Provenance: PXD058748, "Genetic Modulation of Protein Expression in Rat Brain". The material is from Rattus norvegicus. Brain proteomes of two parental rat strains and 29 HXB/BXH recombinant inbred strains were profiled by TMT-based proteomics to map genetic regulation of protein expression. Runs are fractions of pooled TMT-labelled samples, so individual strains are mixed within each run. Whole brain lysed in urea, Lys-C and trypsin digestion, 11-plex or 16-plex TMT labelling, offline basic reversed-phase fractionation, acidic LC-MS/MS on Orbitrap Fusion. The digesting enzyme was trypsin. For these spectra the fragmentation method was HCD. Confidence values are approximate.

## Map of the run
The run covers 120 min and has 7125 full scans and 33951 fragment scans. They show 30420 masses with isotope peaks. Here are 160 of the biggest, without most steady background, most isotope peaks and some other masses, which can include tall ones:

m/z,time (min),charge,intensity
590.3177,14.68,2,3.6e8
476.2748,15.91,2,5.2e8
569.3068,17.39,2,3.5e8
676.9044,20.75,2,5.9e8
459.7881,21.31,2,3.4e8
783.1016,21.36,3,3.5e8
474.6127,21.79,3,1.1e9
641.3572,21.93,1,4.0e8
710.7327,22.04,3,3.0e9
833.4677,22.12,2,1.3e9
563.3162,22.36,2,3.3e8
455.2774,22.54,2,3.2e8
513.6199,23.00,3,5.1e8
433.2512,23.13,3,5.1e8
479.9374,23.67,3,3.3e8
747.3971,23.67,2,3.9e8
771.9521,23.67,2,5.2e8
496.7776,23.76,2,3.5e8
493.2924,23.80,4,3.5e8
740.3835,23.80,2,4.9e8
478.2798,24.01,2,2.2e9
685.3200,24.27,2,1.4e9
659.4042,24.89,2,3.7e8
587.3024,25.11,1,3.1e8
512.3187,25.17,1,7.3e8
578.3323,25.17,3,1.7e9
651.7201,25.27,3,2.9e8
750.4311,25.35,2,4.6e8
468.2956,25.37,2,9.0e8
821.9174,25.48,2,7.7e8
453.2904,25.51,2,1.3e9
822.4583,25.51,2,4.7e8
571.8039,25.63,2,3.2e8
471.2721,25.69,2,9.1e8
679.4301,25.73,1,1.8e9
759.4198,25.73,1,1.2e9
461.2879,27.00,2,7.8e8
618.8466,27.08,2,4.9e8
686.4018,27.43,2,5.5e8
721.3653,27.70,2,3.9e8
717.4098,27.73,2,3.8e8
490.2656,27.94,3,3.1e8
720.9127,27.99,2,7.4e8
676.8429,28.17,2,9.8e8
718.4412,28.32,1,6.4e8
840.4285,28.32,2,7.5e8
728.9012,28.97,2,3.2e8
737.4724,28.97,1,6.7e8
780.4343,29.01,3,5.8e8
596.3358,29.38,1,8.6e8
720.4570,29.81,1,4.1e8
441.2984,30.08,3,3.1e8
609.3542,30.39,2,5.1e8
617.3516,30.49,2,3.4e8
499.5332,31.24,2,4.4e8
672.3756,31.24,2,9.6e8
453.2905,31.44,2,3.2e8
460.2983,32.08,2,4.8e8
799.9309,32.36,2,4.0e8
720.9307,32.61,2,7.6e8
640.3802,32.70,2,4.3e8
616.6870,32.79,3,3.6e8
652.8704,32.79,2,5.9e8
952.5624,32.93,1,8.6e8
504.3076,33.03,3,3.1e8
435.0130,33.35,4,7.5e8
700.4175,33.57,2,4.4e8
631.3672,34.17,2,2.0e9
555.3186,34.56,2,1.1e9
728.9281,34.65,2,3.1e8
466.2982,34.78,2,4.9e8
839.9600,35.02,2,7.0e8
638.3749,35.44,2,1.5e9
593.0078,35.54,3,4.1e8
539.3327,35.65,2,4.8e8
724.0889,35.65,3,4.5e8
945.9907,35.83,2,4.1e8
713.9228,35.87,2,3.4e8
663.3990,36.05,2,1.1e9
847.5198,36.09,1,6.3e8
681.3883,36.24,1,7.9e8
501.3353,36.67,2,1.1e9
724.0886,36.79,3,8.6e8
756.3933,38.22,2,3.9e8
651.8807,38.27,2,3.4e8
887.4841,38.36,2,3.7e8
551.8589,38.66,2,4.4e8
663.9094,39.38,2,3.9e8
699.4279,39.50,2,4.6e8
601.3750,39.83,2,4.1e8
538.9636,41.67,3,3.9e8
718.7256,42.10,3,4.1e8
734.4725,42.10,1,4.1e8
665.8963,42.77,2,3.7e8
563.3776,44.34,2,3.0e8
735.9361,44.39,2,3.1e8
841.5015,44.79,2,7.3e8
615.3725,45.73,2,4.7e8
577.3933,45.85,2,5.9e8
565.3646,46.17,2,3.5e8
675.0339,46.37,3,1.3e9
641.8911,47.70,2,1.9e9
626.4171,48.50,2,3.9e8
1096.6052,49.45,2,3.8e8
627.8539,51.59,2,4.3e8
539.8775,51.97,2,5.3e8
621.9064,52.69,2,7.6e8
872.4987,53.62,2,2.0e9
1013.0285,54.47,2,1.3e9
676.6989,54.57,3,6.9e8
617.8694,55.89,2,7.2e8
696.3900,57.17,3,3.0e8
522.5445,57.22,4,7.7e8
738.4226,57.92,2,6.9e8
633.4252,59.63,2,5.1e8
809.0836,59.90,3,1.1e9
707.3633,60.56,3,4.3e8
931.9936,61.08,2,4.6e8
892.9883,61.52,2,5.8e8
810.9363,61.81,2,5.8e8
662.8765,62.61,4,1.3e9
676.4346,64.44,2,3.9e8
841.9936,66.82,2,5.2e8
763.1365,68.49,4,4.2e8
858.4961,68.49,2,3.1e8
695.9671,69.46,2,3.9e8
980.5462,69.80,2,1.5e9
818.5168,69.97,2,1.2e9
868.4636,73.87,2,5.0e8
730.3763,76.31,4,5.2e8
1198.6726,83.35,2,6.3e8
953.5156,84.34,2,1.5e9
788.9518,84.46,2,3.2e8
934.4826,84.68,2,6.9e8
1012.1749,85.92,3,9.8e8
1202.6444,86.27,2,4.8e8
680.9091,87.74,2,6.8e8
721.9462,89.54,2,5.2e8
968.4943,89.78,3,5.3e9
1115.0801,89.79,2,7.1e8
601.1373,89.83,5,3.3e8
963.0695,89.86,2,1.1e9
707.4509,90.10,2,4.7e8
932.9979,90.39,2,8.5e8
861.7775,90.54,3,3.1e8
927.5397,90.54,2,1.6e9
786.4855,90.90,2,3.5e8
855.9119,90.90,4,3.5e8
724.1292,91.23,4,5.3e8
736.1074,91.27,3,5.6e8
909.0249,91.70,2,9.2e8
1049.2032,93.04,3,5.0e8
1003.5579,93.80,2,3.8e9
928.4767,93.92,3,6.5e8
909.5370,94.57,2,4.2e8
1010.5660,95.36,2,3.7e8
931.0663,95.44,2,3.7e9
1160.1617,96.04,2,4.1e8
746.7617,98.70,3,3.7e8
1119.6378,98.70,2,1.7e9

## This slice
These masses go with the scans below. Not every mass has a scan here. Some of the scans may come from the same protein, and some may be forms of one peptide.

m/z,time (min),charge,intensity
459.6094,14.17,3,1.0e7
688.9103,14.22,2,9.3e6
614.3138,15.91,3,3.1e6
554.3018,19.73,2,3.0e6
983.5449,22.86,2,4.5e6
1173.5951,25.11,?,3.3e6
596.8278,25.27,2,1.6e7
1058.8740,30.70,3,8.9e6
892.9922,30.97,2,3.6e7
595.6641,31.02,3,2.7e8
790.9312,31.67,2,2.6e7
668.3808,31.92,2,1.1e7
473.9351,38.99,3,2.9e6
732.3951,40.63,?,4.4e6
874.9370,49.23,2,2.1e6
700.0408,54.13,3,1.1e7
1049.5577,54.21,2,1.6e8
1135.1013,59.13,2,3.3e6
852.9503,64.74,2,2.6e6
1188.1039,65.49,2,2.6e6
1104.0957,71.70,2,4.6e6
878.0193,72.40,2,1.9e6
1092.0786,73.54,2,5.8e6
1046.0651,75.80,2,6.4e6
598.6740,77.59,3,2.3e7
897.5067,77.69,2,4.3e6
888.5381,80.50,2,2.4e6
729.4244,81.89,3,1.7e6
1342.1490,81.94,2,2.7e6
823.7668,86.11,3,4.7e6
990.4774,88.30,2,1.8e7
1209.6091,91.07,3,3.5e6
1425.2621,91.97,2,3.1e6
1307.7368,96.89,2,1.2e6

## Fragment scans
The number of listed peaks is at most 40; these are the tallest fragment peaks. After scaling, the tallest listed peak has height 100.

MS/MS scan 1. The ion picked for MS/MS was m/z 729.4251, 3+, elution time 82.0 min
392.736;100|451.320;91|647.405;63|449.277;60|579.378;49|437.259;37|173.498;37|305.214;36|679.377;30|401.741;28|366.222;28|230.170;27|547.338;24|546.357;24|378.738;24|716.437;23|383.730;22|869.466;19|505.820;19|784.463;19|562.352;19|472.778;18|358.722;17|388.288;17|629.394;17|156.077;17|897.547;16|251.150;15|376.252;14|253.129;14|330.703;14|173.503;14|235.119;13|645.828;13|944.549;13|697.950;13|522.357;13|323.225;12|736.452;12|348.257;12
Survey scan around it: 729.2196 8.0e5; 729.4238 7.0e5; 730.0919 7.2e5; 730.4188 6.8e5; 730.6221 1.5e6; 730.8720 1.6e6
Fragment ions: 451.32: y1 | 579.38: y2 | 716.44: y3 | 358.72: y3++ | 944.55: y5 | 472.78: y5++ | 376.25: b1 | 546.36: b3 | 647.41: b4 | 784.46: b5 | 392.74: b5++ | 897.55: b6 | 449.28: b6++ | 505.82: b7++ | 679.38: b10++ | 562.35: y2-NH3 | 629.39: b4-H2O | 383.73: b5-H2O++ | 547.34: b8-H2O++ | 348.26: a1 | 251.15: HL internal | 305.21: intact tag
Possible peptides: {"(+304.21)-AGLTHLITMDLHQK(+304.21)": "60%", "(+304.21)-AGLTHIITMDLHQK(+304.21)": "35%"}
Source protein: Phosphoribosyl pyrophosphate synthase-associated protein 2 (Prpsap2, O08618) (or a close relative)

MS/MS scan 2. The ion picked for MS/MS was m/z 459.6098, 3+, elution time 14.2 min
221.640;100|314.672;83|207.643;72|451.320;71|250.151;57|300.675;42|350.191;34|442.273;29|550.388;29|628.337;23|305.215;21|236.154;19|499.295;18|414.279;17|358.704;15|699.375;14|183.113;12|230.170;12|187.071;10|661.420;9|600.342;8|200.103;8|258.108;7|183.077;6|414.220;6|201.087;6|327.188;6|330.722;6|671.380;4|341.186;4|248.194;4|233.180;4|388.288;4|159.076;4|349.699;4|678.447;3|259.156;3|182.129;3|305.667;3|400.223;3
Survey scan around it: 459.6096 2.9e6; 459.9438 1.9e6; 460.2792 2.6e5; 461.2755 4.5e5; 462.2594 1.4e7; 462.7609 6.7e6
Fragment ions: 451.32: y1 | 550.39: y2 | 678.45: y3 | 442.27: b1 | 221.64: b1++ | 499.30: b2 | 250.15: b2++ | 628.34: b3 | 314.67: b3++ | 699.38: b4 | 350.19: b4++ | 414.22: b5++ | 661.42: y3-NH3 | 305.67: b3-H2O++ | 341.19: b4-H2O++ | 414.28: a1 | 600.34: a3 | 671.38: a4 | 159.08: GE-CO internal | 183.08: EA-H2O internal | 187.07: GE internal | 200.10: AQ internal | 201.09: EA internal | 258.11: GEA internal | 305.22: intact tag
Possible peptides: {"(+304.21)-HGEAQVK(+304.21)": "99%"}
Source protein: Phosphoglycerate mutase 1 (Pgam1, P25113)

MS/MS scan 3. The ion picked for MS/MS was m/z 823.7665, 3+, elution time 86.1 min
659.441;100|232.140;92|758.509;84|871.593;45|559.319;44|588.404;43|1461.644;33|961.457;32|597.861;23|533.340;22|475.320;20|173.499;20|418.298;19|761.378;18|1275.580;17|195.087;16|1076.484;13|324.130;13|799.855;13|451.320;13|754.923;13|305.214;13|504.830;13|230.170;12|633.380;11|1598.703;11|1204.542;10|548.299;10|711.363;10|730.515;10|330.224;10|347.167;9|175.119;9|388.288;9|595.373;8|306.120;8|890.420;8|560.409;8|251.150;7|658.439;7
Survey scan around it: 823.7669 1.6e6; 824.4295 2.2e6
Fragment ions: 175.12: y1 | 232.14: y2 | 347.17: y3 | 559.32: y5 | 761.38: y7 | 890.42: y8 | 961.46: y9 | 1076.48: y10 | 1204.54: y11 | 1275.58: y12 | 1461.64: y14 | 1598.70: y15 | 799.86: y15++ | 418.30: b1 | 475.32: b2 | 588.40: b3 | 659.44: b4 | 758.51: b5 | 871.59: b6 | 504.83: b7++ | 533.34: b8++ | 597.86: b9++ | 633.38: b10++ | 754.92: b12++ | 560.41: a3 | 730.52: a5 | 195.09: HG internal | 251.15: IH internal | 306.12: HGE-H2O internal | 324.13: HGE internal | 305.21: intact tag
Possible peptides: {"(+304.21)-LGIAVIHGEAQDAESDLVDGR": "99%"}
Source protein: Phosphoribosyl pyrophosphate synthase-associated protein 2 (Prpsap2, O08618)

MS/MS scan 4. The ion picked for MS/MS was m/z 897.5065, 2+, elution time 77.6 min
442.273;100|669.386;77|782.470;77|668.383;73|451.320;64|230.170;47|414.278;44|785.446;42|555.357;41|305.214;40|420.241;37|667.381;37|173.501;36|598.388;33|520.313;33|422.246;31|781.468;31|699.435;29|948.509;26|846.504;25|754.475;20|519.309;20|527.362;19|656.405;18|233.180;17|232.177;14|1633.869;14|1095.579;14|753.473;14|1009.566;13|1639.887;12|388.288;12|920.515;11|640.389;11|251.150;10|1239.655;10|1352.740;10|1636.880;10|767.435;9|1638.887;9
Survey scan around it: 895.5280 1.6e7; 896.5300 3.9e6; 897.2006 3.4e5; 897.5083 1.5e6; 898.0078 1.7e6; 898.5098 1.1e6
Fragment ions: 451.32: y1 | 598.39: y2 | 699.44: y3 | 846.50: y4 | 1009.57: y5 | 1239.66: y7 | 1352.74: y8 | 442.27: b1 | 555.36: b2 | 656.41: b3 | 785.45: b4 | 948.51: b5 | 1095.58: b6 | 767.44: b4-H2O | 414.28: a1 | 527.36: a2 | 920.52: a5 | 305.21: intact tag
Possible peptides: {"(+304.21)-HLTEYFTFK(+304.21)": "99%"}
Source protein: Protein phosphatase 3 catalytic subunit alpha (Ppp3ca, P63329) (or a close relative)

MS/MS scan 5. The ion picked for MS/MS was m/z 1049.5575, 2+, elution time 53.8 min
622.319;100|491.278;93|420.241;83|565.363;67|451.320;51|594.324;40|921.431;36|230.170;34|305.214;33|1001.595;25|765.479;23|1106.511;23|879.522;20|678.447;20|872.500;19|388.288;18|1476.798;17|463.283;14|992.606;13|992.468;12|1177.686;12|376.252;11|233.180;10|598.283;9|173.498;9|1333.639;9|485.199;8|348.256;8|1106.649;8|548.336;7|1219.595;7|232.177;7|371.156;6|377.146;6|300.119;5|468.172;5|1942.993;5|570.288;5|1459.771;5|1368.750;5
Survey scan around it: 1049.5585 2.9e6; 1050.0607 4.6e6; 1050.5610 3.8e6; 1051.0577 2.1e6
Fragment ions: 451.32: y1 | 565.36: y2 | 678.45: y3 | 765.48: y4 | 879.52: y5 | 992.61: y6 | 1106.65: y7 | 1177.69: y8 | 1476.80: y11 | 420.24: b1 | 491.28: b2 | 622.32: b3 | 921.43: b6 | 992.47: b7 | 1106.51: b8 | 1219.60: b9 | 1333.64: b10 | 548.34: y2-NH3 | 1459.77: y11-NH3 | 463.28: a2 | 594.32: a3 | 300.12: PSD internal | 371.16: PSDA internal | 485.20: PSDAN internal | 598.28: PSDANL internal | 305.21: intact tag
Possible peptides: {"(+304.21)-DAMPSDANLNSINK(+304.21)": "99%"}
Source protein: Protein phosphatase 3 catalytic subunit alpha (Ppp3ca, P63329)

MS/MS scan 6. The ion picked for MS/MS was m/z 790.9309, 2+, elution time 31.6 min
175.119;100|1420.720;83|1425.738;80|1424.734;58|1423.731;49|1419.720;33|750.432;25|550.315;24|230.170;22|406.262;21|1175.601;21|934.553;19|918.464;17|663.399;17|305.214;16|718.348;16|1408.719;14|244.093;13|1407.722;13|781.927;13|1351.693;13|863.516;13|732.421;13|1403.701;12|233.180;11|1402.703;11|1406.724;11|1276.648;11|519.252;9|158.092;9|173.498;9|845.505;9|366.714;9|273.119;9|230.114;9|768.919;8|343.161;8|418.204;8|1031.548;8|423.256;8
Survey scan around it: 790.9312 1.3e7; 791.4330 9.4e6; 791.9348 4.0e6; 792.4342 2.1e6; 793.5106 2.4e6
Fragment ions: 175.12: y1 | 418.20: y3 | 519.25: y4 | 718.35: y6 | 918.46: y8 | 1031.55: y9 | 1175.60: y11 | 406.26: b1 | 550.32: b3 | 663.40: b4 | 750.43: b5 | 863.52: b6 | 934.55: b7 | 158.09: y1-NH3 | 273.12: y2-NH3 | 732.42: b5-H2O | 845.51: b6-H2O | 781.93: prec-H2O++ | 230.11: QT internal | 244.09: QD internal | 305.21: intact tag
Possible peptides: {"(+304.21)-TGSISLAQTQDR": "99%"}
Source protein: Pyruvate dehydrogenase phosphatase regulatory subunit, mitochondrial (Pdpr, A0A8I5ZQQ3)

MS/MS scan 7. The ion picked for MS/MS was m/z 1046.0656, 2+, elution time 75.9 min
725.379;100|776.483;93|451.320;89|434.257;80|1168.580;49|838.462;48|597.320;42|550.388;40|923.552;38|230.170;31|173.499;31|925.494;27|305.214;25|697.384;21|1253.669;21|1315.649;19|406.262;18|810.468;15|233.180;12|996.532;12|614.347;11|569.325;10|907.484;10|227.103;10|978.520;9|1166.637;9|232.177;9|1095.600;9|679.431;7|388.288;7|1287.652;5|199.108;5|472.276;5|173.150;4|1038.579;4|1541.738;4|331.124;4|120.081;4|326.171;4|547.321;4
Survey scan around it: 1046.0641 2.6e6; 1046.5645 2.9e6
Fragment ions: 451.32: y1 | 550.39: y2 | 679.43: y3 | 776.48: y4 | 923.55: y5 | 1038.58: y6 | 1095.60: y7 | 1166.64: y8 | 1253.67: y9 | 434.26: b1 | 597.32: b2 | 725.38: b3 | 838.46: b4 | 925.49: b5 | 996.53: b6 | 1168.58: b8 | 1315.65: b9 | 1541.74: b11 | 907.48: b5-H2O | 978.52: b6-H2O | 406.26: a1 | 569.33: a2 | 697.38: a3 | 810.47: a4 | 1287.65: a9 | 199.11: PE-CO internal | 227.10: PE internal | 326.17: PEV internal | 331.12: SAGD internal | 120.08: immonium F | 305.21: intact tag
Possible peptides: {"(+304.21)-EYQISAGDFPEVK(+304.21)": "99%"}
Source protein: EH-domain containing 4 (Ehd4, Q8R3Z7)

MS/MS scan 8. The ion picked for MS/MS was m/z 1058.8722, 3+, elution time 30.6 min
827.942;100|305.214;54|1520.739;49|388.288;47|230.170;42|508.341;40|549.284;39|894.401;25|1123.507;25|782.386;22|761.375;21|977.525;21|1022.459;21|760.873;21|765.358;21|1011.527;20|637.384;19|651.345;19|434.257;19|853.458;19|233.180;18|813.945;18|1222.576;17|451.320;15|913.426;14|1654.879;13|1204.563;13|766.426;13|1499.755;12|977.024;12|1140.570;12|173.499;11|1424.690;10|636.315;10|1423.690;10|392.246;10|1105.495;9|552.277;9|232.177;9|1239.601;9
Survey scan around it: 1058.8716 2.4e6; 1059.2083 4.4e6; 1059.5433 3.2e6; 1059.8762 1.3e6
Fragment ions: 451.32: y1 | 508.34: y2 | 637.38: y3 | 766.43: y4 | 853.46: y5 | 1011.53: y7 | 1140.57: y8 | 1423.69: y11 | 1520.74: y12 | 760.87: y12++ | 977.02: y13++ | 434.26: b1 | 549.28: b2 | 636.32: b3 | 765.36: b4 | 894.40: b5 | 1022.46: b6 | 1123.51: b7 | 1222.58: b8 | 1654.88: b9 | 827.94: b9++ | 1105.50: b7-H2O | 1204.56: b8-H2O | 305.21: intact tag | 761.38: y12++ isotope | 977.53: y13++ isotope | 1424.69: y11 isotope
Possible peptides: {"(+304.21)-EDSEEQTVK(+304.21)PGPEEGTSEEGK(+304.21)": "99%"}
Source protein: Microtubule-associated protein 1A (Map1a, P34926)

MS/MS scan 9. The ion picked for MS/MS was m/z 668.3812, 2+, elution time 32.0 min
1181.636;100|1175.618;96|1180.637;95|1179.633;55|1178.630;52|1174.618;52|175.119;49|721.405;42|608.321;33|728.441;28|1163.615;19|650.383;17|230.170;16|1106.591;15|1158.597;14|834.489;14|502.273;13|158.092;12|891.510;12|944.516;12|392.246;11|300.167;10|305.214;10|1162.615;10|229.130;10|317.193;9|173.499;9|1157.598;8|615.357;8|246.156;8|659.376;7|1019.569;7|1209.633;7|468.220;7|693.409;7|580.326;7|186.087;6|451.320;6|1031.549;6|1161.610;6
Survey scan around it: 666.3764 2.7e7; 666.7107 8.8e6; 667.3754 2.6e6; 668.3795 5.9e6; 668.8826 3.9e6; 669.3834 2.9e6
Fragment ions: 175.12: y1 | 246.16: y2 | 317.19: y3 | 502.27: y5 | 615.36: y6 | 728.44: y7 | 944.52: y9 | 392.25: b1 | 608.32: b3 | 721.41: b4 | 834.49: b5 | 891.51: b6 | 1019.57: b7 | 158.09: y1-NH3 | 229.13: y2-NH3 | 300.17: y3-NH3 | 580.33: a3 | 693.41: a4 | 659.38: prec-H2O++ | 305.21: intact tag
Possible peptides: {"(+304.21)-SSELLGQAAR": "99%"}
Source protein: BLOC-1-related complex subunit 7 (Borcs7, A6JHN6)

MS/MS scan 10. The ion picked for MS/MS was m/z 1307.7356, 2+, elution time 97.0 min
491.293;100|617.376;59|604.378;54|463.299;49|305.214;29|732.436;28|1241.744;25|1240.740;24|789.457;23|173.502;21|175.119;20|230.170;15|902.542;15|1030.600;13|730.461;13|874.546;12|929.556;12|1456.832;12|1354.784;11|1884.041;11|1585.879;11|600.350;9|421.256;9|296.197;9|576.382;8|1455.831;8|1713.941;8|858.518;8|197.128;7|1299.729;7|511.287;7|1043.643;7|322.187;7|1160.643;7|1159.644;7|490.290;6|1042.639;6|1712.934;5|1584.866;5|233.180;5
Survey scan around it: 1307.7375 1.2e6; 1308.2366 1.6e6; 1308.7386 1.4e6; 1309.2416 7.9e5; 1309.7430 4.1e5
Fragment ions: 175.12: y1 | 322.19: y2 | 421.26: y3 | 617.38: y5 | 730.46: y6 | 858.52: y7 | 929.56: y8 | 1042.64: y9 | 1240.74: y11 | 1354.78: y12 | 1455.83: y13 | 1584.87: y14 | 1712.93: y15 | 491.29: b1 | 604.38: b2 | 732.44: b3 | 789.46: b4 | 902.54: b5 | 1030.60: b6 | 1159.64: b7 | 600.35: y5-NH3 | 463.30: a1 | 576.38: a2 | 874.55: a5 | 197.13: PV internal | 296.20: PVV internal | 511.29: PTLAQ internal | 305.21: intact tag | 1043.64: y9 isotope | 1160.64: b7 isotope | 1241.74: y11 isotope | 1456.83: y13 isotope | 1713.94: y15 isotope
Possible peptides: {"(+304.21)-WIQGLQETNPTLAQIPVVFR": "99%"}
Source protein: Evolutionarily conserved signaling intermediate in Toll pathway, mitochondrial (Ecsit, Q5XIC2)

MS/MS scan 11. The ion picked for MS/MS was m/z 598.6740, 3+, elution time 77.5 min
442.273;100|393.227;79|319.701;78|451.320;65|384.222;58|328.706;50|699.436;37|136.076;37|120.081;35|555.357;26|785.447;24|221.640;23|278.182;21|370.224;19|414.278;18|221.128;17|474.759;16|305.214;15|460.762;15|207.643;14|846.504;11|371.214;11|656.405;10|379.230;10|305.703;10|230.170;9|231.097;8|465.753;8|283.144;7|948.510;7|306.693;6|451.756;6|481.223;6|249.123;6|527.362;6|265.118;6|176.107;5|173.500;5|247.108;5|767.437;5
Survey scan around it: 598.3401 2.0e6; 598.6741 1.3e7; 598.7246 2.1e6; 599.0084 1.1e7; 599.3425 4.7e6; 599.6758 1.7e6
Same neutral mass as scan 4, at another charge and at about the same time. The peaks in common include that scan's b1, b2, b3, b4, b5, y1, y3 and y4.
Fragment ions: 451.32: y1 | 699.44: y3 | 846.50: y4 | 442.27: b1 | 221.64: b1++ | 555.36: b2 | 278.18: b2++ | 656.41: b3 | 328.71: b3++ | 785.45: b4 | 393.23: b4++ | 948.51: b5 | 474.76: b5++ | 319.70: b3-H2O++ | 767.44: b4-H2O | 384.22: b4-H2O++ | 465.75: b5-H2O++ | 414.28: a1 | 527.36: a2 | 221.13: FT-CO internal | 231.10: TE internal | 249.12: FT internal | 120.08: immonium F | 136.08: immonium Y | 305.21: intact tag
Possible peptides: {"(+304.21)-HLTEYFTFK(+304.21)": "99%"}
Source protein: Protein phosphatase 3 catalytic subunit alpha (Ppp3ca, P63329) (or a close relative)

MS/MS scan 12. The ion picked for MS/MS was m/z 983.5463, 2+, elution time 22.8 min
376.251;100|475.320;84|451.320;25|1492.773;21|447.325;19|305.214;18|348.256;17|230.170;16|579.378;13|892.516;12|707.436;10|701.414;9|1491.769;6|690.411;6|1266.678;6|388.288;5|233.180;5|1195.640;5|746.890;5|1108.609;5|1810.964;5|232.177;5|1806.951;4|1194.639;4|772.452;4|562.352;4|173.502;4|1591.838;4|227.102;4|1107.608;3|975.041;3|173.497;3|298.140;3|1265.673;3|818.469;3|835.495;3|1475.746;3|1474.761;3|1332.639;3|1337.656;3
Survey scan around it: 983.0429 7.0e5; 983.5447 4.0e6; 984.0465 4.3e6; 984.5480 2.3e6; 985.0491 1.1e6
Fragment ions: 451.32: y1 | 579.38: y2 | 707.44: y3 | 835.50: y4 | 892.52: y5 | 1107.61: y7 | 1194.64: y8 | 1265.67: y9 | 1491.77: y11 | 376.25: b1 | 475.32: b2 | 701.41: b4 | 772.45: b5 | 562.35: y2-NH3 | 690.41: y3-NH3 | 818.47: y4-NH3 | 348.26: a1 | 447.33: a2 | 975.04: prec-NH3++ | 227.10: PE internal | 298.14: PEA internal | 305.21: intact tag | 1195.64: y8 isotope
Possible peptides: {"(+304.21)-AVPEASSQGQQQK(+304.21)": "99%"}
Source protein: Similar to putative RNA methyltransferase (Predicted) (Mrm3, A6HGV3)

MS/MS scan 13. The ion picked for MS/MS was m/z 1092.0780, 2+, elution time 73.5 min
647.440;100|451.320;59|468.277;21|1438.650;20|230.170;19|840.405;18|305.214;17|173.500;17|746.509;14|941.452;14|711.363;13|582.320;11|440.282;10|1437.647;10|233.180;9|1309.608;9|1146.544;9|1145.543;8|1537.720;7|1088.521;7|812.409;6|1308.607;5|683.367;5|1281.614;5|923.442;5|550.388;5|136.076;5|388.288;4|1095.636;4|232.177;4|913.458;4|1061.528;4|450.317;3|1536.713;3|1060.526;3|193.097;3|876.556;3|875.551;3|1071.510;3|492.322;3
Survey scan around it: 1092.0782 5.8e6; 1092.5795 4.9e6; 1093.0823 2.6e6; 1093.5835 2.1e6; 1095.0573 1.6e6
Fragment ions: 451.32: y1 | 550.39: y2 | 647.44: y3 | 746.51: y4 | 875.55: y5 | 1095.64: y7 | 468.28: b1 | 582.32: b2 | 711.36: b3 | 840.41: b4 | 941.45: b5 | 1088.52: b6 | 1145.54: b7 | 1308.61: b8 | 1437.65: b9 | 1536.71: b10 | 923.44: b5-H2O | 440.28: a1 | 683.37: a3 | 812.41: a4 | 913.46: a5 | 1060.53: a6 | 136.08: immonium Y | 305.21: intact tag | 876.56: y5 isotope | 1061.53: a6 isotope | 1146.54: b7 isotope
Possible peptides: {"(+304.21)-YNEETFGYEVPVK(+304.21)": "99%"}
Source protein: Malectin (Mlec, Q5FVQ4)

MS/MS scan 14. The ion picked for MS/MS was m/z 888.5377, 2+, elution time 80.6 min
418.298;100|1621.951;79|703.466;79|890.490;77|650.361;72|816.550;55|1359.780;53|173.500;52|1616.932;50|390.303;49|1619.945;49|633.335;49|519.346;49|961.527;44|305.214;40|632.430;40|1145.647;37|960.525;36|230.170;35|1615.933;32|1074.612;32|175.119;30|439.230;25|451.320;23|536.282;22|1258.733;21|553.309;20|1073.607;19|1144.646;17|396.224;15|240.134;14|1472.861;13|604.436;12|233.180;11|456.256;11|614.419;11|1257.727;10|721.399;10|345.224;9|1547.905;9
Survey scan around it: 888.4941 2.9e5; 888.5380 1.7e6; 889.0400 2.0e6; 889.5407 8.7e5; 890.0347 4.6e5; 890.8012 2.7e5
Fragment ions: 175.12: y1 | 456.26: y4 | 553.31: y5 | 650.36: y6 | 721.40: y7 | 960.53: y10 | 1073.61: y11 | 1144.65: y12 | 1257.73: y13 | 418.30: b1 | 519.35: b2 | 632.43: b3 | 703.47: b4 | 816.55: b5 | 439.23: y4-NH3 | 536.28: y5-NH3 | 633.34: y6-NH3 | 614.42: b3-H2O | 390.30: a1 | 604.44: a3 | 240.13: APA internal | 305.21: intact tag
Possible peptides: {"(+304.21)-LTLALAPAAPPPPSR": "98%"}
Source protein: Proline rich 36 (Prr36, D3ZUH5)

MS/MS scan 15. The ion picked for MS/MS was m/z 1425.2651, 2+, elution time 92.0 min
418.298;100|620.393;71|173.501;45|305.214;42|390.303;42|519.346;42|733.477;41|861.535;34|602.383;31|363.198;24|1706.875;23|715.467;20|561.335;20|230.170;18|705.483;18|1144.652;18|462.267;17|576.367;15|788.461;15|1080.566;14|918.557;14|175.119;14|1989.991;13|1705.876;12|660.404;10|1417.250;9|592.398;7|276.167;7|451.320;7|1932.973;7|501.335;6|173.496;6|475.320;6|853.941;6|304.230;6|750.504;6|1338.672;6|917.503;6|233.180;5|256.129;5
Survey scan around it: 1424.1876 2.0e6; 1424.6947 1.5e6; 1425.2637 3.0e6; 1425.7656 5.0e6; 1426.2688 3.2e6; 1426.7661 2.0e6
Fragment ions: 175.12: y1 | 276.17: y2 | 363.20: y3 | 462.27: y4 | 561.34: y5 | 660.40: y6 | 788.46: y7 | 917.50: y8 | 1080.57: y9 | 1705.88: y15 | 418.30: b1 | 519.35: b2 | 620.39: b3 | 733.48: b4 | 861.54: b5 | 918.56: b6 | 1144.65: b8 | 501.34: b2-H2O | 602.38: b3-H2O | 715.47: b4-H2O | 390.30: a1 | 592.40: a3 | 705.48: a4 | 256.13: PGT internal | 305.21: intact tag | 1706.88: y15 isotope
Possible peptides: {"(+304.21)-ITTIQGPEPGTLQEYEQVVVSTR": "99%"}
Source protein: Ankyrin 1 (Ank1, A0A8I5ZJ94)

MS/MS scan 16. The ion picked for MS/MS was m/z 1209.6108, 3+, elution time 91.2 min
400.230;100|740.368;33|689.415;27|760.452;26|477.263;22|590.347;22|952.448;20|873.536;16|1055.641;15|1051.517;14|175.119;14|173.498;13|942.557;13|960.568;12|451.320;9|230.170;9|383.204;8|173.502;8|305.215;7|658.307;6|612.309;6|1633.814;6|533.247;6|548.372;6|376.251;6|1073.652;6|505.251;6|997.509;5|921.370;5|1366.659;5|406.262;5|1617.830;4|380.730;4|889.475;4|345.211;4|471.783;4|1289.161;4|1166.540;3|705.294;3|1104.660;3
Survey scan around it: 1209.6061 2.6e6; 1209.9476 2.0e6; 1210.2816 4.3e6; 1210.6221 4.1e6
Fragment ions: 175.12: y1 | 400.23: y3 | 612.31: y5 | 740.37: y7 | 952.45: y9 | 1051.52: y10 | 1166.54: y11 | 1366.66: y13 | 1633.81: y16 | 477.26: b2 | 590.35: b3 | 689.42: b4 | 760.45: b5 | 873.54: b6 | 960.57: b7 | 1073.65: b8 | 889.48: b16++ | 997.51: b18++ | 383.20: y3-NH3 | 942.56: b7-H2O | 1055.64: b8-H2O | 533.25: PSGPGH internal | 305.22: intact tag
Possible peptides: {"(+304.21)-GDLVALSLPSGPGHGDTDGPISLDVPDGAPDPQR": "99%"}
Source protein: Transmembrane and coiled-coil domain family 2 (Tmcc2, D3ZE26)

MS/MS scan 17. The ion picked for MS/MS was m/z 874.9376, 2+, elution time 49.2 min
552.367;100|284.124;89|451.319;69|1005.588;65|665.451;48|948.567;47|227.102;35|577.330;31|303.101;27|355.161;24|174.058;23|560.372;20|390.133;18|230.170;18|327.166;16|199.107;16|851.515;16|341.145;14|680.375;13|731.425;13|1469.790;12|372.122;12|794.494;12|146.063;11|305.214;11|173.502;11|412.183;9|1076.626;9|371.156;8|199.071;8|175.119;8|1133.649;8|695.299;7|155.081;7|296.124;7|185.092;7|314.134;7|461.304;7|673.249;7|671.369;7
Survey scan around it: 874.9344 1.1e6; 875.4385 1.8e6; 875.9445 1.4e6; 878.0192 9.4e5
Fragment ions: 451.32: y1 | 552.37: y2 | 665.45: y3 | 794.49: y4 | 851.52: y5 | 948.57: y6 | 1005.59: y7 | 1076.63: y8 | 1133.65: y9 | 680.38: y11++ | 174.06: b1 | 303.10: b2 | 390.13: b3 | 673.25: b6 | 671.37: y11-H2O++ | 372.12: b3-H2O | 146.06: a1 | 155.08: GP internal | 185.09: SP internal | 199.11: PE-CO internal | 227.10: PE internal | 284.12: PEG internal | 296.12: ESP-H2O internal | 314.13: ESP internal | 341.15: GPGE internal | 355.16: PEGA internal | 371.16: SPEG internal | 412.18: PEGAG internal | 305.21: intact tag
Possible peptides: {"(+42.01)-MESPEGAGPGEITK(+304.21)": "99%"}
Source protein: Dysbindin domain-containing protein 1 (Dbndd1, Q5M831)

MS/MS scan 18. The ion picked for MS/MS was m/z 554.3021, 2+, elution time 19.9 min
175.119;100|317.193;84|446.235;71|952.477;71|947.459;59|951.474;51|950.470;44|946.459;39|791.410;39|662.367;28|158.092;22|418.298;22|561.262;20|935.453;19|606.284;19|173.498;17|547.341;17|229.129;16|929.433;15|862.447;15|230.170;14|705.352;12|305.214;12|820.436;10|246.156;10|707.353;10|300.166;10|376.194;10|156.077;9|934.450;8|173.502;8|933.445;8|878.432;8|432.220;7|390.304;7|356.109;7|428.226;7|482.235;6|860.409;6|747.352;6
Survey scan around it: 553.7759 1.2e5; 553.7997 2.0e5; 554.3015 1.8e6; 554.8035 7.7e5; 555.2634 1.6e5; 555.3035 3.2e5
Fragment ions: 175.12: y1 | 246.16: y2 | 317.19: y3 | 446.24: y4 | 561.26: y5 | 418.30: b1 | 547.34: b2 | 662.37: b3 | 791.41: b4 | 862.45: b5 | 158.09: y1-NH3 | 229.13: y2-NH3 | 300.17: y3-NH3 | 428.23: y4-H2O | 390.30: a1 | 305.21: intact tag
Possible peptides: {"(+304.21)-LEDEAAR": "99%"}
Source protein: Intersectin 2 (Itsn2, A0A8I6A8K6)

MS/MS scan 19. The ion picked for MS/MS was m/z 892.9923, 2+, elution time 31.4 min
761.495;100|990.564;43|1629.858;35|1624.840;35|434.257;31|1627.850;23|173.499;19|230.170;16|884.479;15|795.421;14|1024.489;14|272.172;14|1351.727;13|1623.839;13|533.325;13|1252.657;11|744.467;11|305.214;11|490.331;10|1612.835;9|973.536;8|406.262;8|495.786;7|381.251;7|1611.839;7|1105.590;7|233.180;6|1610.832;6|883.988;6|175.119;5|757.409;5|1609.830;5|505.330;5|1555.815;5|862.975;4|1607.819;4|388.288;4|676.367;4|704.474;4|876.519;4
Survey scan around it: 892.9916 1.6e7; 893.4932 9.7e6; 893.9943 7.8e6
Fragment ions: 175.12: y1 | 272.17: y2 | 704.47: y3 | 761.50: y4 | 876.52: y5 | 990.56: y6 | 495.79: y6++ | 1105.59: y7 | 1252.66: y8 | 1351.73: y9 | 676.37: y9++ | 434.26: b1 | 533.33: b2 | 795.42: b4 | 1024.49: b6 | 757.41: b8++ | 744.47: y4-NH3 | 973.54: y6-NH3 | 406.26: a1 | 505.33: a2 | 883.99: prec-H2O++ | 884.48: prec-NH3++ | 490.33: GK(+304.21) internal | 305.21: intact tag
Possible peptides: {"(+304.21)-EVFDNDGK(+304.21)PR": "99%"}
Source protein: Protein phosphatase 3 catalytic subunit alpha (Ppp3ca, P63329)

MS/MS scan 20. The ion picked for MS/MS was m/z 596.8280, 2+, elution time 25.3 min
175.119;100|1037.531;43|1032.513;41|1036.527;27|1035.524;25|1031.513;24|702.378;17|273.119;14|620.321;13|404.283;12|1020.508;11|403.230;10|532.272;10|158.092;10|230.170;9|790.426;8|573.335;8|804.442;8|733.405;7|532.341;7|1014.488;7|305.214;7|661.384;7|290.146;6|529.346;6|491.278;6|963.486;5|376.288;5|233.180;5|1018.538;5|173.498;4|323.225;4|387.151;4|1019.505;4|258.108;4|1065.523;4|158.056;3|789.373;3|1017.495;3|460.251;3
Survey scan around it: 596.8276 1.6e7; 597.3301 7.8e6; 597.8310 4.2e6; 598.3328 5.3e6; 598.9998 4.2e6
Fragment ions: 175.12: y1 | 290.15: y2 | 403.23: y3 | 532.27: y4 | 789.37: y6 | 404.28: b1 | 532.34: b2 | 661.38: b3 | 790.43: b4 | 1018.54: b6 | 158.09: y1-NH3 | 273.12: y2-NH3 | 376.29: a1 | 387.15: QEE internal | 305.21: intact tag
Possible peptides: {"(+304.21)-VQEELDR": "80%", "(+304.21)-VQEEIDR": "20%"}
Source protein: Cytoplasmic dynein 1 light intermediate chain 2 (Dync1li2, Q62698) (or a close relative)

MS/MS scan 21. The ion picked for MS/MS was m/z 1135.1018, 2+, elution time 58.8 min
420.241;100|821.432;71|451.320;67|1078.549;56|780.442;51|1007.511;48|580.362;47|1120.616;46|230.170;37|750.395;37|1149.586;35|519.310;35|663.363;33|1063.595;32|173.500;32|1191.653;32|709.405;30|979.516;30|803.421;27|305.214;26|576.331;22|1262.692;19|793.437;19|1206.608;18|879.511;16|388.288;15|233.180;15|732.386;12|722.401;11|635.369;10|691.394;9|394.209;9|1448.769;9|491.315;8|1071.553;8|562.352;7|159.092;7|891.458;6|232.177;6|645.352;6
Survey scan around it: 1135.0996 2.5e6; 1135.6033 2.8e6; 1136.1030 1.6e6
Fragment ions: 451.32: y1 | 580.36: y2 | 709.41: y3 | 780.44: y4 | 879.51: y5 | 1063.60: y7 | 1120.62: y8 | 1191.65: y9 | 1262.69: y10 | 1448.77: y11 | 420.24: b1 | 519.31: b2 | 576.33: b3 | 663.36: b4 | 750.40: b5 | 821.43: b6 | 1007.51: b7 | 1078.55: b8 | 1149.59: b9 | 1206.61: b10 | 562.35: y2-H2O | 691.39: y3-H2O | 645.35: b4-H2O | 732.39: b5-H2O | 803.42: b6-H2O | 491.32: a2 | 635.37: a4 | 722.40: a5 | 793.44: a6 | 979.52: a7 | 159.09: immonium W | 305.21: intact tag
Possible peptides: {"(+304.21)-DVGSSAWAAGPSVAEEK(+304.21)": "99%"}
Source protein: Protein phosphatase 6, regulatory subunit 2 (Ppp6r2, A0A0G2JV49)

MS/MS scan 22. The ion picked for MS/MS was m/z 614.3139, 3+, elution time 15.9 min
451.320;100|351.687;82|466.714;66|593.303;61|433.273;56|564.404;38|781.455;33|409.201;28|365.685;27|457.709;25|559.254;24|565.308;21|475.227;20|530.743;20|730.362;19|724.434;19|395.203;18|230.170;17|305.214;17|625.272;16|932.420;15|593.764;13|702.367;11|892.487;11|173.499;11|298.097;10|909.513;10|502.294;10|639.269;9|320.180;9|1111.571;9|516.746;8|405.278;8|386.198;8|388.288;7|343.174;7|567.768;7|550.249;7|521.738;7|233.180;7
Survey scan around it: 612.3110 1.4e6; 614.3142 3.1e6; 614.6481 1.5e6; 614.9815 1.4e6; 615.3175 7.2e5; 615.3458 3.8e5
Fragment ions: 451.32: y1 | 564.40: y2 | 724.43: y3 | 781.46: y4 | 909.51: y5 | 1111.57: y7 | 433.27: b1 | 593.30: b2 | 730.36: b3 | 365.69: b3++ | 409.20: b4++ | 932.42: b5 | 466.71: b5++ | 530.74: b6++ | 559.25: b7++ | 639.27: b8++ | 892.49: y5-NH3 | 457.71: b5-H2O++ | 521.74: b6-H2O++ | 550.25: b7-H2O++ | 405.28: a1 | 565.31: a2 | 702.37: a3 | 298.10: C(+57.02)H internal | 305.21: intact tag
Possible peptides: {"(+304.21)-QC(+57.02)HSDQGC(+57.02)IK(+304.21)": "99%"}
Source protein: P2X purinoceptor 7 (P2rx7, Q64663)

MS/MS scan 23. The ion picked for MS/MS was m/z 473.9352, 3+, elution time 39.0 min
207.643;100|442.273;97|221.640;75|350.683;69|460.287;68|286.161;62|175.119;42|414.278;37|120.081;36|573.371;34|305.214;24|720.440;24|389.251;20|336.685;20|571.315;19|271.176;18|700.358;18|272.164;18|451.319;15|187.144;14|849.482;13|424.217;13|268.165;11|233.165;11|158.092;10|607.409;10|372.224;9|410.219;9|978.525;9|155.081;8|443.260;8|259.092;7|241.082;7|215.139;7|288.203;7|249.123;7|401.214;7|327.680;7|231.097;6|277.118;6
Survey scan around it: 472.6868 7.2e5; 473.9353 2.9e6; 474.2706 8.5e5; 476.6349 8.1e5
Fragment ions: 175.12: y1 | 288.20: y2 | 389.25: y3 | 460.29: y4 | 573.37: y5 | 720.44: y6 | 849.48: y7 | 978.53: y8 | 442.27: b1 | 221.64: b1++ | 571.32: b2 | 286.16: b2++ | 700.36: b3 | 350.68: b3++ | 424.22: b4++ | 158.09: y1-NH3 | 271.18: y2-NH3 | 372.22: y3-NH3 | 443.26: y4-NH3 | 414.28: a1 | 187.14: TI-CO internal | 215.14: TI internal | 231.10: EE-CO internal | 241.08: EE-H2O internal | 249.12: EF-CO internal | 259.09: EE internal | 277.12: EF internal | 120.08: immonium F | 305.21: intact tag
Possible peptides: {"(+304.21)-HEEFIATIR": "99%"}
Source protein: Zinc finger C2HC domain-containing protein 1A (Zc2hc1a, A0A8I6AU51)

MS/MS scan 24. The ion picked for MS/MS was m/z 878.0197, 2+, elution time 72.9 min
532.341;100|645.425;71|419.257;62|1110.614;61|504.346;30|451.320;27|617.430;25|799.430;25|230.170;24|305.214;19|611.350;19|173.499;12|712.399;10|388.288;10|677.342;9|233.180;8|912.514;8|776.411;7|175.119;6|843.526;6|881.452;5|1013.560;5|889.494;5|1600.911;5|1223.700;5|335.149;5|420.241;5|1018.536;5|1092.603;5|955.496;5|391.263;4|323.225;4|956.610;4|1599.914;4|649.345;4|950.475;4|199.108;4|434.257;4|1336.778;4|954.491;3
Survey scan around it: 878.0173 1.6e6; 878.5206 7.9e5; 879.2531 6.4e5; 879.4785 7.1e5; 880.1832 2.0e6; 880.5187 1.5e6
Fragment ions: 451.32: y1 | 611.35: y2 | 712.40: y3 | 799.43: y4 | 912.51: y5 | 1013.56: y6 | 1110.61: y7 | 1223.70: y8 | 1336.78: y9 | 419.26: b1 | 532.34: b2 | 645.43: b3 | 843.53: b5 | 956.61: b6 | 1092.60: y7-H2O | 391.26: a1 | 504.35: a2 | 617.43: a3 | 199.11: PT internal | 305.21: intact tag
Possible peptides: {"(+304.21)-NLIPTISTC(+57.02)K(+304.21)": "99%"}
Source protein: 4-galactosyl-N-acetylglucosaminide 3-alpha-L-fucosyltransferase 9 (Fut9, Q99JB3)

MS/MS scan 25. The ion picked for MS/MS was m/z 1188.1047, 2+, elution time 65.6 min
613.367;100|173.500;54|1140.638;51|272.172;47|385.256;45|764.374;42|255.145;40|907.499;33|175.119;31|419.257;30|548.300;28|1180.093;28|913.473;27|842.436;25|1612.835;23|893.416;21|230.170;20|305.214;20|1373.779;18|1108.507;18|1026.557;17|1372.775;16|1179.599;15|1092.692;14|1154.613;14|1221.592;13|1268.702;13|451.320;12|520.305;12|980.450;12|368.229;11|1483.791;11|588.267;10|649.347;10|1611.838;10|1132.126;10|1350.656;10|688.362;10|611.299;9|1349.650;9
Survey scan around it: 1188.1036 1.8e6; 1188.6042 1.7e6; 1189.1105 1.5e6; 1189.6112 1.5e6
Fragment ions: 175.12: y1 | 272.17: y2 | 385.26: y3 | 613.37: y5 | 842.44: y8 | 913.47: y9 | 1026.56: y10 | 1154.61: y11 | 1611.84: y15 | 419.26: b1 | 548.30: b2 | 649.35: b3 | 764.37: b4 | 893.42: b5 | 980.45: b6 | 1108.51: b7 | 1221.59: b8 | 1349.65: b9 | 255.15: y2-NH3 | 368.23: y3-NH3 | 520.31: a2 | 1179.60: prec-NH3++ | 305.21: intact tag | 1180.09: prec-NH3++ isotope | 1350.66: b9 isotope
Possible peptides: {"(+304.21)-NETDESQIQLAGGDVELPR": "99%"}
Source protein: Complexin 3 (Cplx3, D4ABY0)

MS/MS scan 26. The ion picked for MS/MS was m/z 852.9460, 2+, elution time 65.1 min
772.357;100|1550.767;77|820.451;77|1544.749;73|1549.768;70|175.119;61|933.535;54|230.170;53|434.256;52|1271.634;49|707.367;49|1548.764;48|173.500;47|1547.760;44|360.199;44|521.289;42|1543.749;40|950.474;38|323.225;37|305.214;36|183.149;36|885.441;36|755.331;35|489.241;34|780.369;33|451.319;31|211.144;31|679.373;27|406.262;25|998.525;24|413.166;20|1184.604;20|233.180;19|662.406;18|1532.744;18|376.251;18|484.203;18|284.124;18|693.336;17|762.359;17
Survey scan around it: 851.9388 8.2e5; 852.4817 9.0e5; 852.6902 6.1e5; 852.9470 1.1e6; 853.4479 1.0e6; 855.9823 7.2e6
Fragment ions: 175.12: y1 | 360.20: y3 | 489.24: y4 | 772.36: y7 | 885.44: y8 | 998.53: y9 | 1184.60: y10 | 1271.63: y11 | 434.26: b1 | 521.29: b2 | 707.37: b3 | 820.45: b4 | 933.54: b5 | 755.33: y7-NH3 | 406.26: a1 | 679.37: a3 | 183.15: LP-CO internal | 211.14: LP internal | 284.12: PGE internal | 413.17: PGEE internal | 484.20: PGEEA internal | 305.21: intact tag
Possible peptides: {"(+304.21)-ESWLLPGEEANR": "99%"}
Source protein: G protein-coupled receptor associated sorting protein 2 (Gprasp2, D4A542)

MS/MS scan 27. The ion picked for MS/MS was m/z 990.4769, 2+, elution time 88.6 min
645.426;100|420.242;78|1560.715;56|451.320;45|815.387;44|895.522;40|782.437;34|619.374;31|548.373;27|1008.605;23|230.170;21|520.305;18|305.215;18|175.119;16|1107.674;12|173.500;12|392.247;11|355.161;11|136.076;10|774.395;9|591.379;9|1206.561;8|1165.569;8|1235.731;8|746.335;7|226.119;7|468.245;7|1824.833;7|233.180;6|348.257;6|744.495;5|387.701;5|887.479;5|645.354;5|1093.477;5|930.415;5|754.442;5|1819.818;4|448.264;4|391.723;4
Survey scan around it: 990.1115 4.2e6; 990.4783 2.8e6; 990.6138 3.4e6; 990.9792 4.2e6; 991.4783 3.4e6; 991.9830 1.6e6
Fragment ions: 175.12: y1 | 815.39: y6 | 930.42: y7 | 1093.48: y8 | 1206.56: y9 | 1560.72: y12 | 420.24: b1 | 645.35: b3 | 774.40: b4 | 887.48: b5 | 1165.57: b7 | 392.25: a1 | 355.16: PQE internal | 468.25: PQEL internal | 746.34: PQELYD internal | 136.08: immonium Y | 305.22: intact tag
Possible peptides: {"(+304.21)-DPQELYDVYC(+57.02)FAR": "99%"}
Source protein: Neurocan core protein (Ncan, P55067)

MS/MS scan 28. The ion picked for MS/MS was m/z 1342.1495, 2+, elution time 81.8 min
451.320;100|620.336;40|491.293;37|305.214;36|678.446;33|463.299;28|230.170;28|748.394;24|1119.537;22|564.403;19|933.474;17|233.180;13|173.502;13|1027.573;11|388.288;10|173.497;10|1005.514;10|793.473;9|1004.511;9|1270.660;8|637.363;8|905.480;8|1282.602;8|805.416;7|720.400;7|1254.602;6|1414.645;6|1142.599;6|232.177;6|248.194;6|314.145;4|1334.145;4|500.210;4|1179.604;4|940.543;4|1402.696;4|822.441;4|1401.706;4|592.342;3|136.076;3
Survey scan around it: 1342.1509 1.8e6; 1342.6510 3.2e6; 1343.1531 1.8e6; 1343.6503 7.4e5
Fragment ions: 451.32: y1 | 564.40: y2 | 678.45: y3 | 793.47: y4 | 940.54: y5 | 1027.57: y6 | 1142.60: y7 | 1270.66: y9 | 1401.71: y10 | 491.29: b1 | 620.34: b2 | 748.39: b3 | 805.42: b4 | 933.47: b5 | 1004.51: b6 | 1119.54: b7 | 1282.60: b8 | 463.30: a1 | 592.34: a2 | 720.40: a3 | 905.48: a5 | 1254.60: a8 | 314.15: QGQ internal | 136.08: immonium Y | 305.21: intact tag | 1005.51: b6 isotope
Possible peptides: {"(+304.21)-WEQGQADYMGADSFDNIK(+304.21)": "99%"}
Source protein: Glycogenin-1 (Gyg1, O08730)

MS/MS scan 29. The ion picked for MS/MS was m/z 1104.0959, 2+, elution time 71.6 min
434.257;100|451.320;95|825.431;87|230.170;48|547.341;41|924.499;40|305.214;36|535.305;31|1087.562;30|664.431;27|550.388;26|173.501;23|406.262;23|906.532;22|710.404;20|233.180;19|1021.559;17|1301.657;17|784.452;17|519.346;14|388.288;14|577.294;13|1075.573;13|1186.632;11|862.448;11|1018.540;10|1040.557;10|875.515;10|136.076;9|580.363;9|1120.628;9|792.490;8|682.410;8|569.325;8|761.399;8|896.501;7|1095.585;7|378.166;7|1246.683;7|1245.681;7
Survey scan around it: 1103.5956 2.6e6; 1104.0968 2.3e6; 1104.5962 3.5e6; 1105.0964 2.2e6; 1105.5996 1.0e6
Fragment ions: 451.32: y1 | 550.39: y2 | 664.43: y3 | 792.49: y4 | 906.53: y5 | 1021.56: y6 | 1120.63: y7 | 434.26: b1 | 547.34: b2 | 710.40: b3 | 825.43: b4 | 924.50: b5 | 1087.56: b6 | 1186.63: b7 | 1301.66: b8 | 406.26: a1 | 519.35: a2 | 682.41: a3 | 896.50: a5 | 1095.59: prec-NH3++ | 378.17: YDV internal | 136.08: immonium Y | 305.21: intact tag
Possible peptides: {"(+304.21)-ELYDVYVDNQNVK(+304.21)": "99%"}
Source protein: DENN domain-containing protein 11 (Dennd11, Q0PGW2)

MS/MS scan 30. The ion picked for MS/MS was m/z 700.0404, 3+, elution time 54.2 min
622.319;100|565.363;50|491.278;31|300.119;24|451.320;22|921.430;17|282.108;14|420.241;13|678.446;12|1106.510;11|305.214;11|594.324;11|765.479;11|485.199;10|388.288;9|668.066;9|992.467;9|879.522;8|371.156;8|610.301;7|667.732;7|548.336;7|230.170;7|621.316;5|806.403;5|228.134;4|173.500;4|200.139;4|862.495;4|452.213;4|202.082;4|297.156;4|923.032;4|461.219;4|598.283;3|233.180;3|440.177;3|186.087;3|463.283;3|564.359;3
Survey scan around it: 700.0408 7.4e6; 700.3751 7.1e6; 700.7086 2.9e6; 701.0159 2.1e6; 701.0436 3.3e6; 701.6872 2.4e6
The same neutral mass as scan 5, at another charge and at about the same time. Shared peaks include scan 5's b6, b7, b8, y1, y2, y3, y4 and y5.
Fragment ions: 451.32: y1 | 565.36: y2 | 678.45: y3 | 765.48: y4 | 879.52: y5 | 420.24: b1 | 491.28: b2 | 622.32: b3 | 806.40: b5 | 921.43: b6 | 992.47: b7 | 1106.51: b8 | 548.34: y2-NH3 | 862.50: y5-NH3 | 463.28: a2 | 594.32: a3 | 186.09: AN internal | 200.14: NL-CO internal | 202.08: NS internal | 228.13: NL internal | 282.11: PSD-H2O internal | 300.12: PSD internal | 371.16: PSDA internal | 485.20: PSDAN internal | 598.28: PSDANL internal | 305.21: intact tag
Possible peptides: {"(+304.21)-DAMPSDANLNSINK(+304.21)": "99%"}
Source protein: Protein phosphatase 3 catalytic subunit alpha (Ppp3ca, P63329)

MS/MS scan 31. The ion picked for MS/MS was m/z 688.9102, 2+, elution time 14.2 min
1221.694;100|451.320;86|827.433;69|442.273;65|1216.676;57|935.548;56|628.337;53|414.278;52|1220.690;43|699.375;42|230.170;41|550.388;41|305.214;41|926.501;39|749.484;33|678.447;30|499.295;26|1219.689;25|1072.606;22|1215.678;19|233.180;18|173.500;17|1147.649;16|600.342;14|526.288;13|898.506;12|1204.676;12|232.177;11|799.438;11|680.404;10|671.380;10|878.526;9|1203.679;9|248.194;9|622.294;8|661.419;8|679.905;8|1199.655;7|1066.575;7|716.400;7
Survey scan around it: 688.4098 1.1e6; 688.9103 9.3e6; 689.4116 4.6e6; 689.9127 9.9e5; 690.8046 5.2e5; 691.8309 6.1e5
Same neutral mass as scan 2, at another charge and at about the same time. Shared peaks include scan 2's b1, b2, b3, b4, y1, y2 and y3.
Fragment ions: 451.32: y1 | 550.39: y2 | 678.45: y3 | 749.48: y4 | 878.53: y5 | 935.55: y6 | 442.27: b1 | 499.30: b2 | 628.34: b3 | 699.38: b4 | 827.43: b5 | 926.50: b6 | 661.42: y3-NH3 | 414.28: a1 | 600.34: a3 | 671.38: a4 | 799.44: a5 | 898.51: a6 | 679.91: prec-H2O++ | 305.21: intact tag | 680.40: prec-H2O++ isotope
Possible peptides: {"(+304.21)-HGEAQVK(+304.21)": "99%"}
Source protein: Phosphoglycerate mutase 1 (Pgam1, P25113)

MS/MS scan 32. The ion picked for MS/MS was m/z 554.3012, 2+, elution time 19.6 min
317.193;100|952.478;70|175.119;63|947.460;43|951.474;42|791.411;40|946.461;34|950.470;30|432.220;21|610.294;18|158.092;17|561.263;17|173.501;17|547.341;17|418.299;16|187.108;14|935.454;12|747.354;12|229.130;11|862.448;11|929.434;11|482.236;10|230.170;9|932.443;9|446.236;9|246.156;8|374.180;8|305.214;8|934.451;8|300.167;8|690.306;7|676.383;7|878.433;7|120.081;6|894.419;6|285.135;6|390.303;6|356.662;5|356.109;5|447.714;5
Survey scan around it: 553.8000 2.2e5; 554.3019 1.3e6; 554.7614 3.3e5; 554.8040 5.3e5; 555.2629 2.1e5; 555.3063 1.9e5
The same precursor as scan 18 and at about the same time. Shared peaks include that scan's b2, b4, b5, y1, y2, y3, y4 and y5.
Fragment ions: 175.12: y1 | 246.16: y2 | 317.19: y3 | 446.24: y4 | 561.26: y5 | 690.31: y6 | 418.30: b1 | 547.34: b2 | 791.41: b4 | 862.45: b5 | 158.09: y1-NH3 | 229.13: y2-NH3 | 300.17: y3-NH3 | 390.30: a1 | 305.21: intact tag
Possible peptides: {"(+304.21)-LEDEAAR": "99%"}
Source protein: Intersectin 2 (Itsn2, A0A8I6A8K6)

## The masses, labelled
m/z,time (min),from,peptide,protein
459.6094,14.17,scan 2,(+304.21)-HGEAQVK(+304.21),Pgam1
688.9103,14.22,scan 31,(+304.21)-HGEAQVK(+304.21),Pgam1
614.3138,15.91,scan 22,(+304.21)-QC(+57.02)HSDQGC(+57.02)IK(+304.21),P2rx7
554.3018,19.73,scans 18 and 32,(+304.21)-LEDEAAR,Itsn2
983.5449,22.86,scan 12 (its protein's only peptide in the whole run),(+304.21)-AVPEASSQGQQQK(+304.21),Mrm3 (rests on one peptide)
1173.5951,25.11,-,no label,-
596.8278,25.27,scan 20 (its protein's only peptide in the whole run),(+304.21)-VQEELDR (I or L uncertain),Dync1li2 (or a close relative) (rests on one peptide)
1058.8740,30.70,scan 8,(+304.21)-EDSEEQTVK(+304.21)PGPEEGTSEEGK(+304.21),Map1a
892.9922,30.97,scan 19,(+304.21)-EVFDNDGK(+304.21)PR,Ppp3ca
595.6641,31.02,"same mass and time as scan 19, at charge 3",(+304.21)-EVFDNDGK(+304.21)PR,Ppp3ca
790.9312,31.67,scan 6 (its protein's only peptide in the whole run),(+304.21)-TGSISLAQTQDR,Pdpr (rests on one peptide)
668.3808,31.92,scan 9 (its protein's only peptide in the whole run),(+304.21)-SSELLGQAAR,Borcs7 (rests on one peptide)
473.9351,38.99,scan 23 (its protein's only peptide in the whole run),(+304.21)-HEEFIATIR,Zc2hc1a (rests on one peptide)
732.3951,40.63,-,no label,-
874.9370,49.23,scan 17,(+42.01)-MESPEGAGPGEITK(+304.21),Dbndd1
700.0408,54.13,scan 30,(+304.21)-DAMPSDANLNSINK(+304.21),Ppp3ca
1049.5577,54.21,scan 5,(+304.21)-DAMPSDANLNSINK(+304.21),Ppp3ca
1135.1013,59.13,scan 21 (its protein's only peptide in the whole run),(+304.21)-DVGSSAWAAGPSVAEEK(+304.21),Ppp6r2 (rests on one peptide)
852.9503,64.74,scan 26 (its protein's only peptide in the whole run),(+304.21)-ESWLLPGEEANR,Gprasp2 (rests on one peptide)
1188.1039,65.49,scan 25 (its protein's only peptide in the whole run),(+304.21)-NETDESQIQLAGGDVELPR,Cplx3 (rests on one peptide)
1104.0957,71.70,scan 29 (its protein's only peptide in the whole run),(+304.21)-ELYDVYVDNQNVK(+304.21),Dennd11 (rests on one peptide)
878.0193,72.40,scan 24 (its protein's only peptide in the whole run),(+304.21)-NLIPTISTC(+57.02)K(+304.21),Fut9 (rests on one peptide)
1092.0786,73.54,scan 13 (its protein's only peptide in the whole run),(+304.21)-YNEETFGYEVPVK(+304.21),Mlec (rests on one peptide)
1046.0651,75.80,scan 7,(+304.21)-EYQISAGDFPEVK(+304.21),Ehd4
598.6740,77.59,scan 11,(+304.21)-HLTEYFTFK(+304.21),Ppp3ca (or a close relative)
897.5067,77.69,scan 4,(+304.21)-HLTEYFTFK(+304.21),Ppp3ca (or a close relative)
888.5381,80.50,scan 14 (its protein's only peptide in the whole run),(+304.21)-LTLALAPAAPPPPSR,Prr36 (rests on one peptide)
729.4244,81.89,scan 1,(+304.21)-AGLTHLITMDLHQK(+304.21) (I or L uncertain),Prpsap2 (or a close relative)
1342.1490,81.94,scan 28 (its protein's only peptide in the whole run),(+304.21)-WEQGQADYMGADSFDNIK(+304.21),Gyg1 (rests on one peptide)
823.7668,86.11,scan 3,(+304.21)-LGIAVIHGEAQDAESDLVDGR,Prpsap2
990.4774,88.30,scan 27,(+304.21)-DPQELYDVYC(+57.02)FAR,Ncan
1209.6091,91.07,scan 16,(+304.21)-GDLVALSLPSGPGHGDTDGPISLDVPDGAPDPQR,Tmcc2
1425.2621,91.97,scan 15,(+304.21)-ITTIQGPEPGTLQEYEQVVVSTR,Ank1
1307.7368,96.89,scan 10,(+304.21)-WIQGLQETNPTLAQIPVVFR,Ecsit

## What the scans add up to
- Scans 1 and 3: 2 peptides of Phosphoribosyl pyrophosphate synthase-associated protein 2 (Prpsap2, O08618). These scans cover residues 137-150 and 205-225 of its 369 residues. 1 of the peptides could also come from a close relative.
- Scans 4, 5, 11, 19 and 30: 3 peptides of Protein phosphatase 3 catalytic subunit alpha (Ppp3ca, P63329). These scans cover residues 33-42, 155-163 and 488-501 of its 521 residues. 1 of the peptides could also come from a close relative.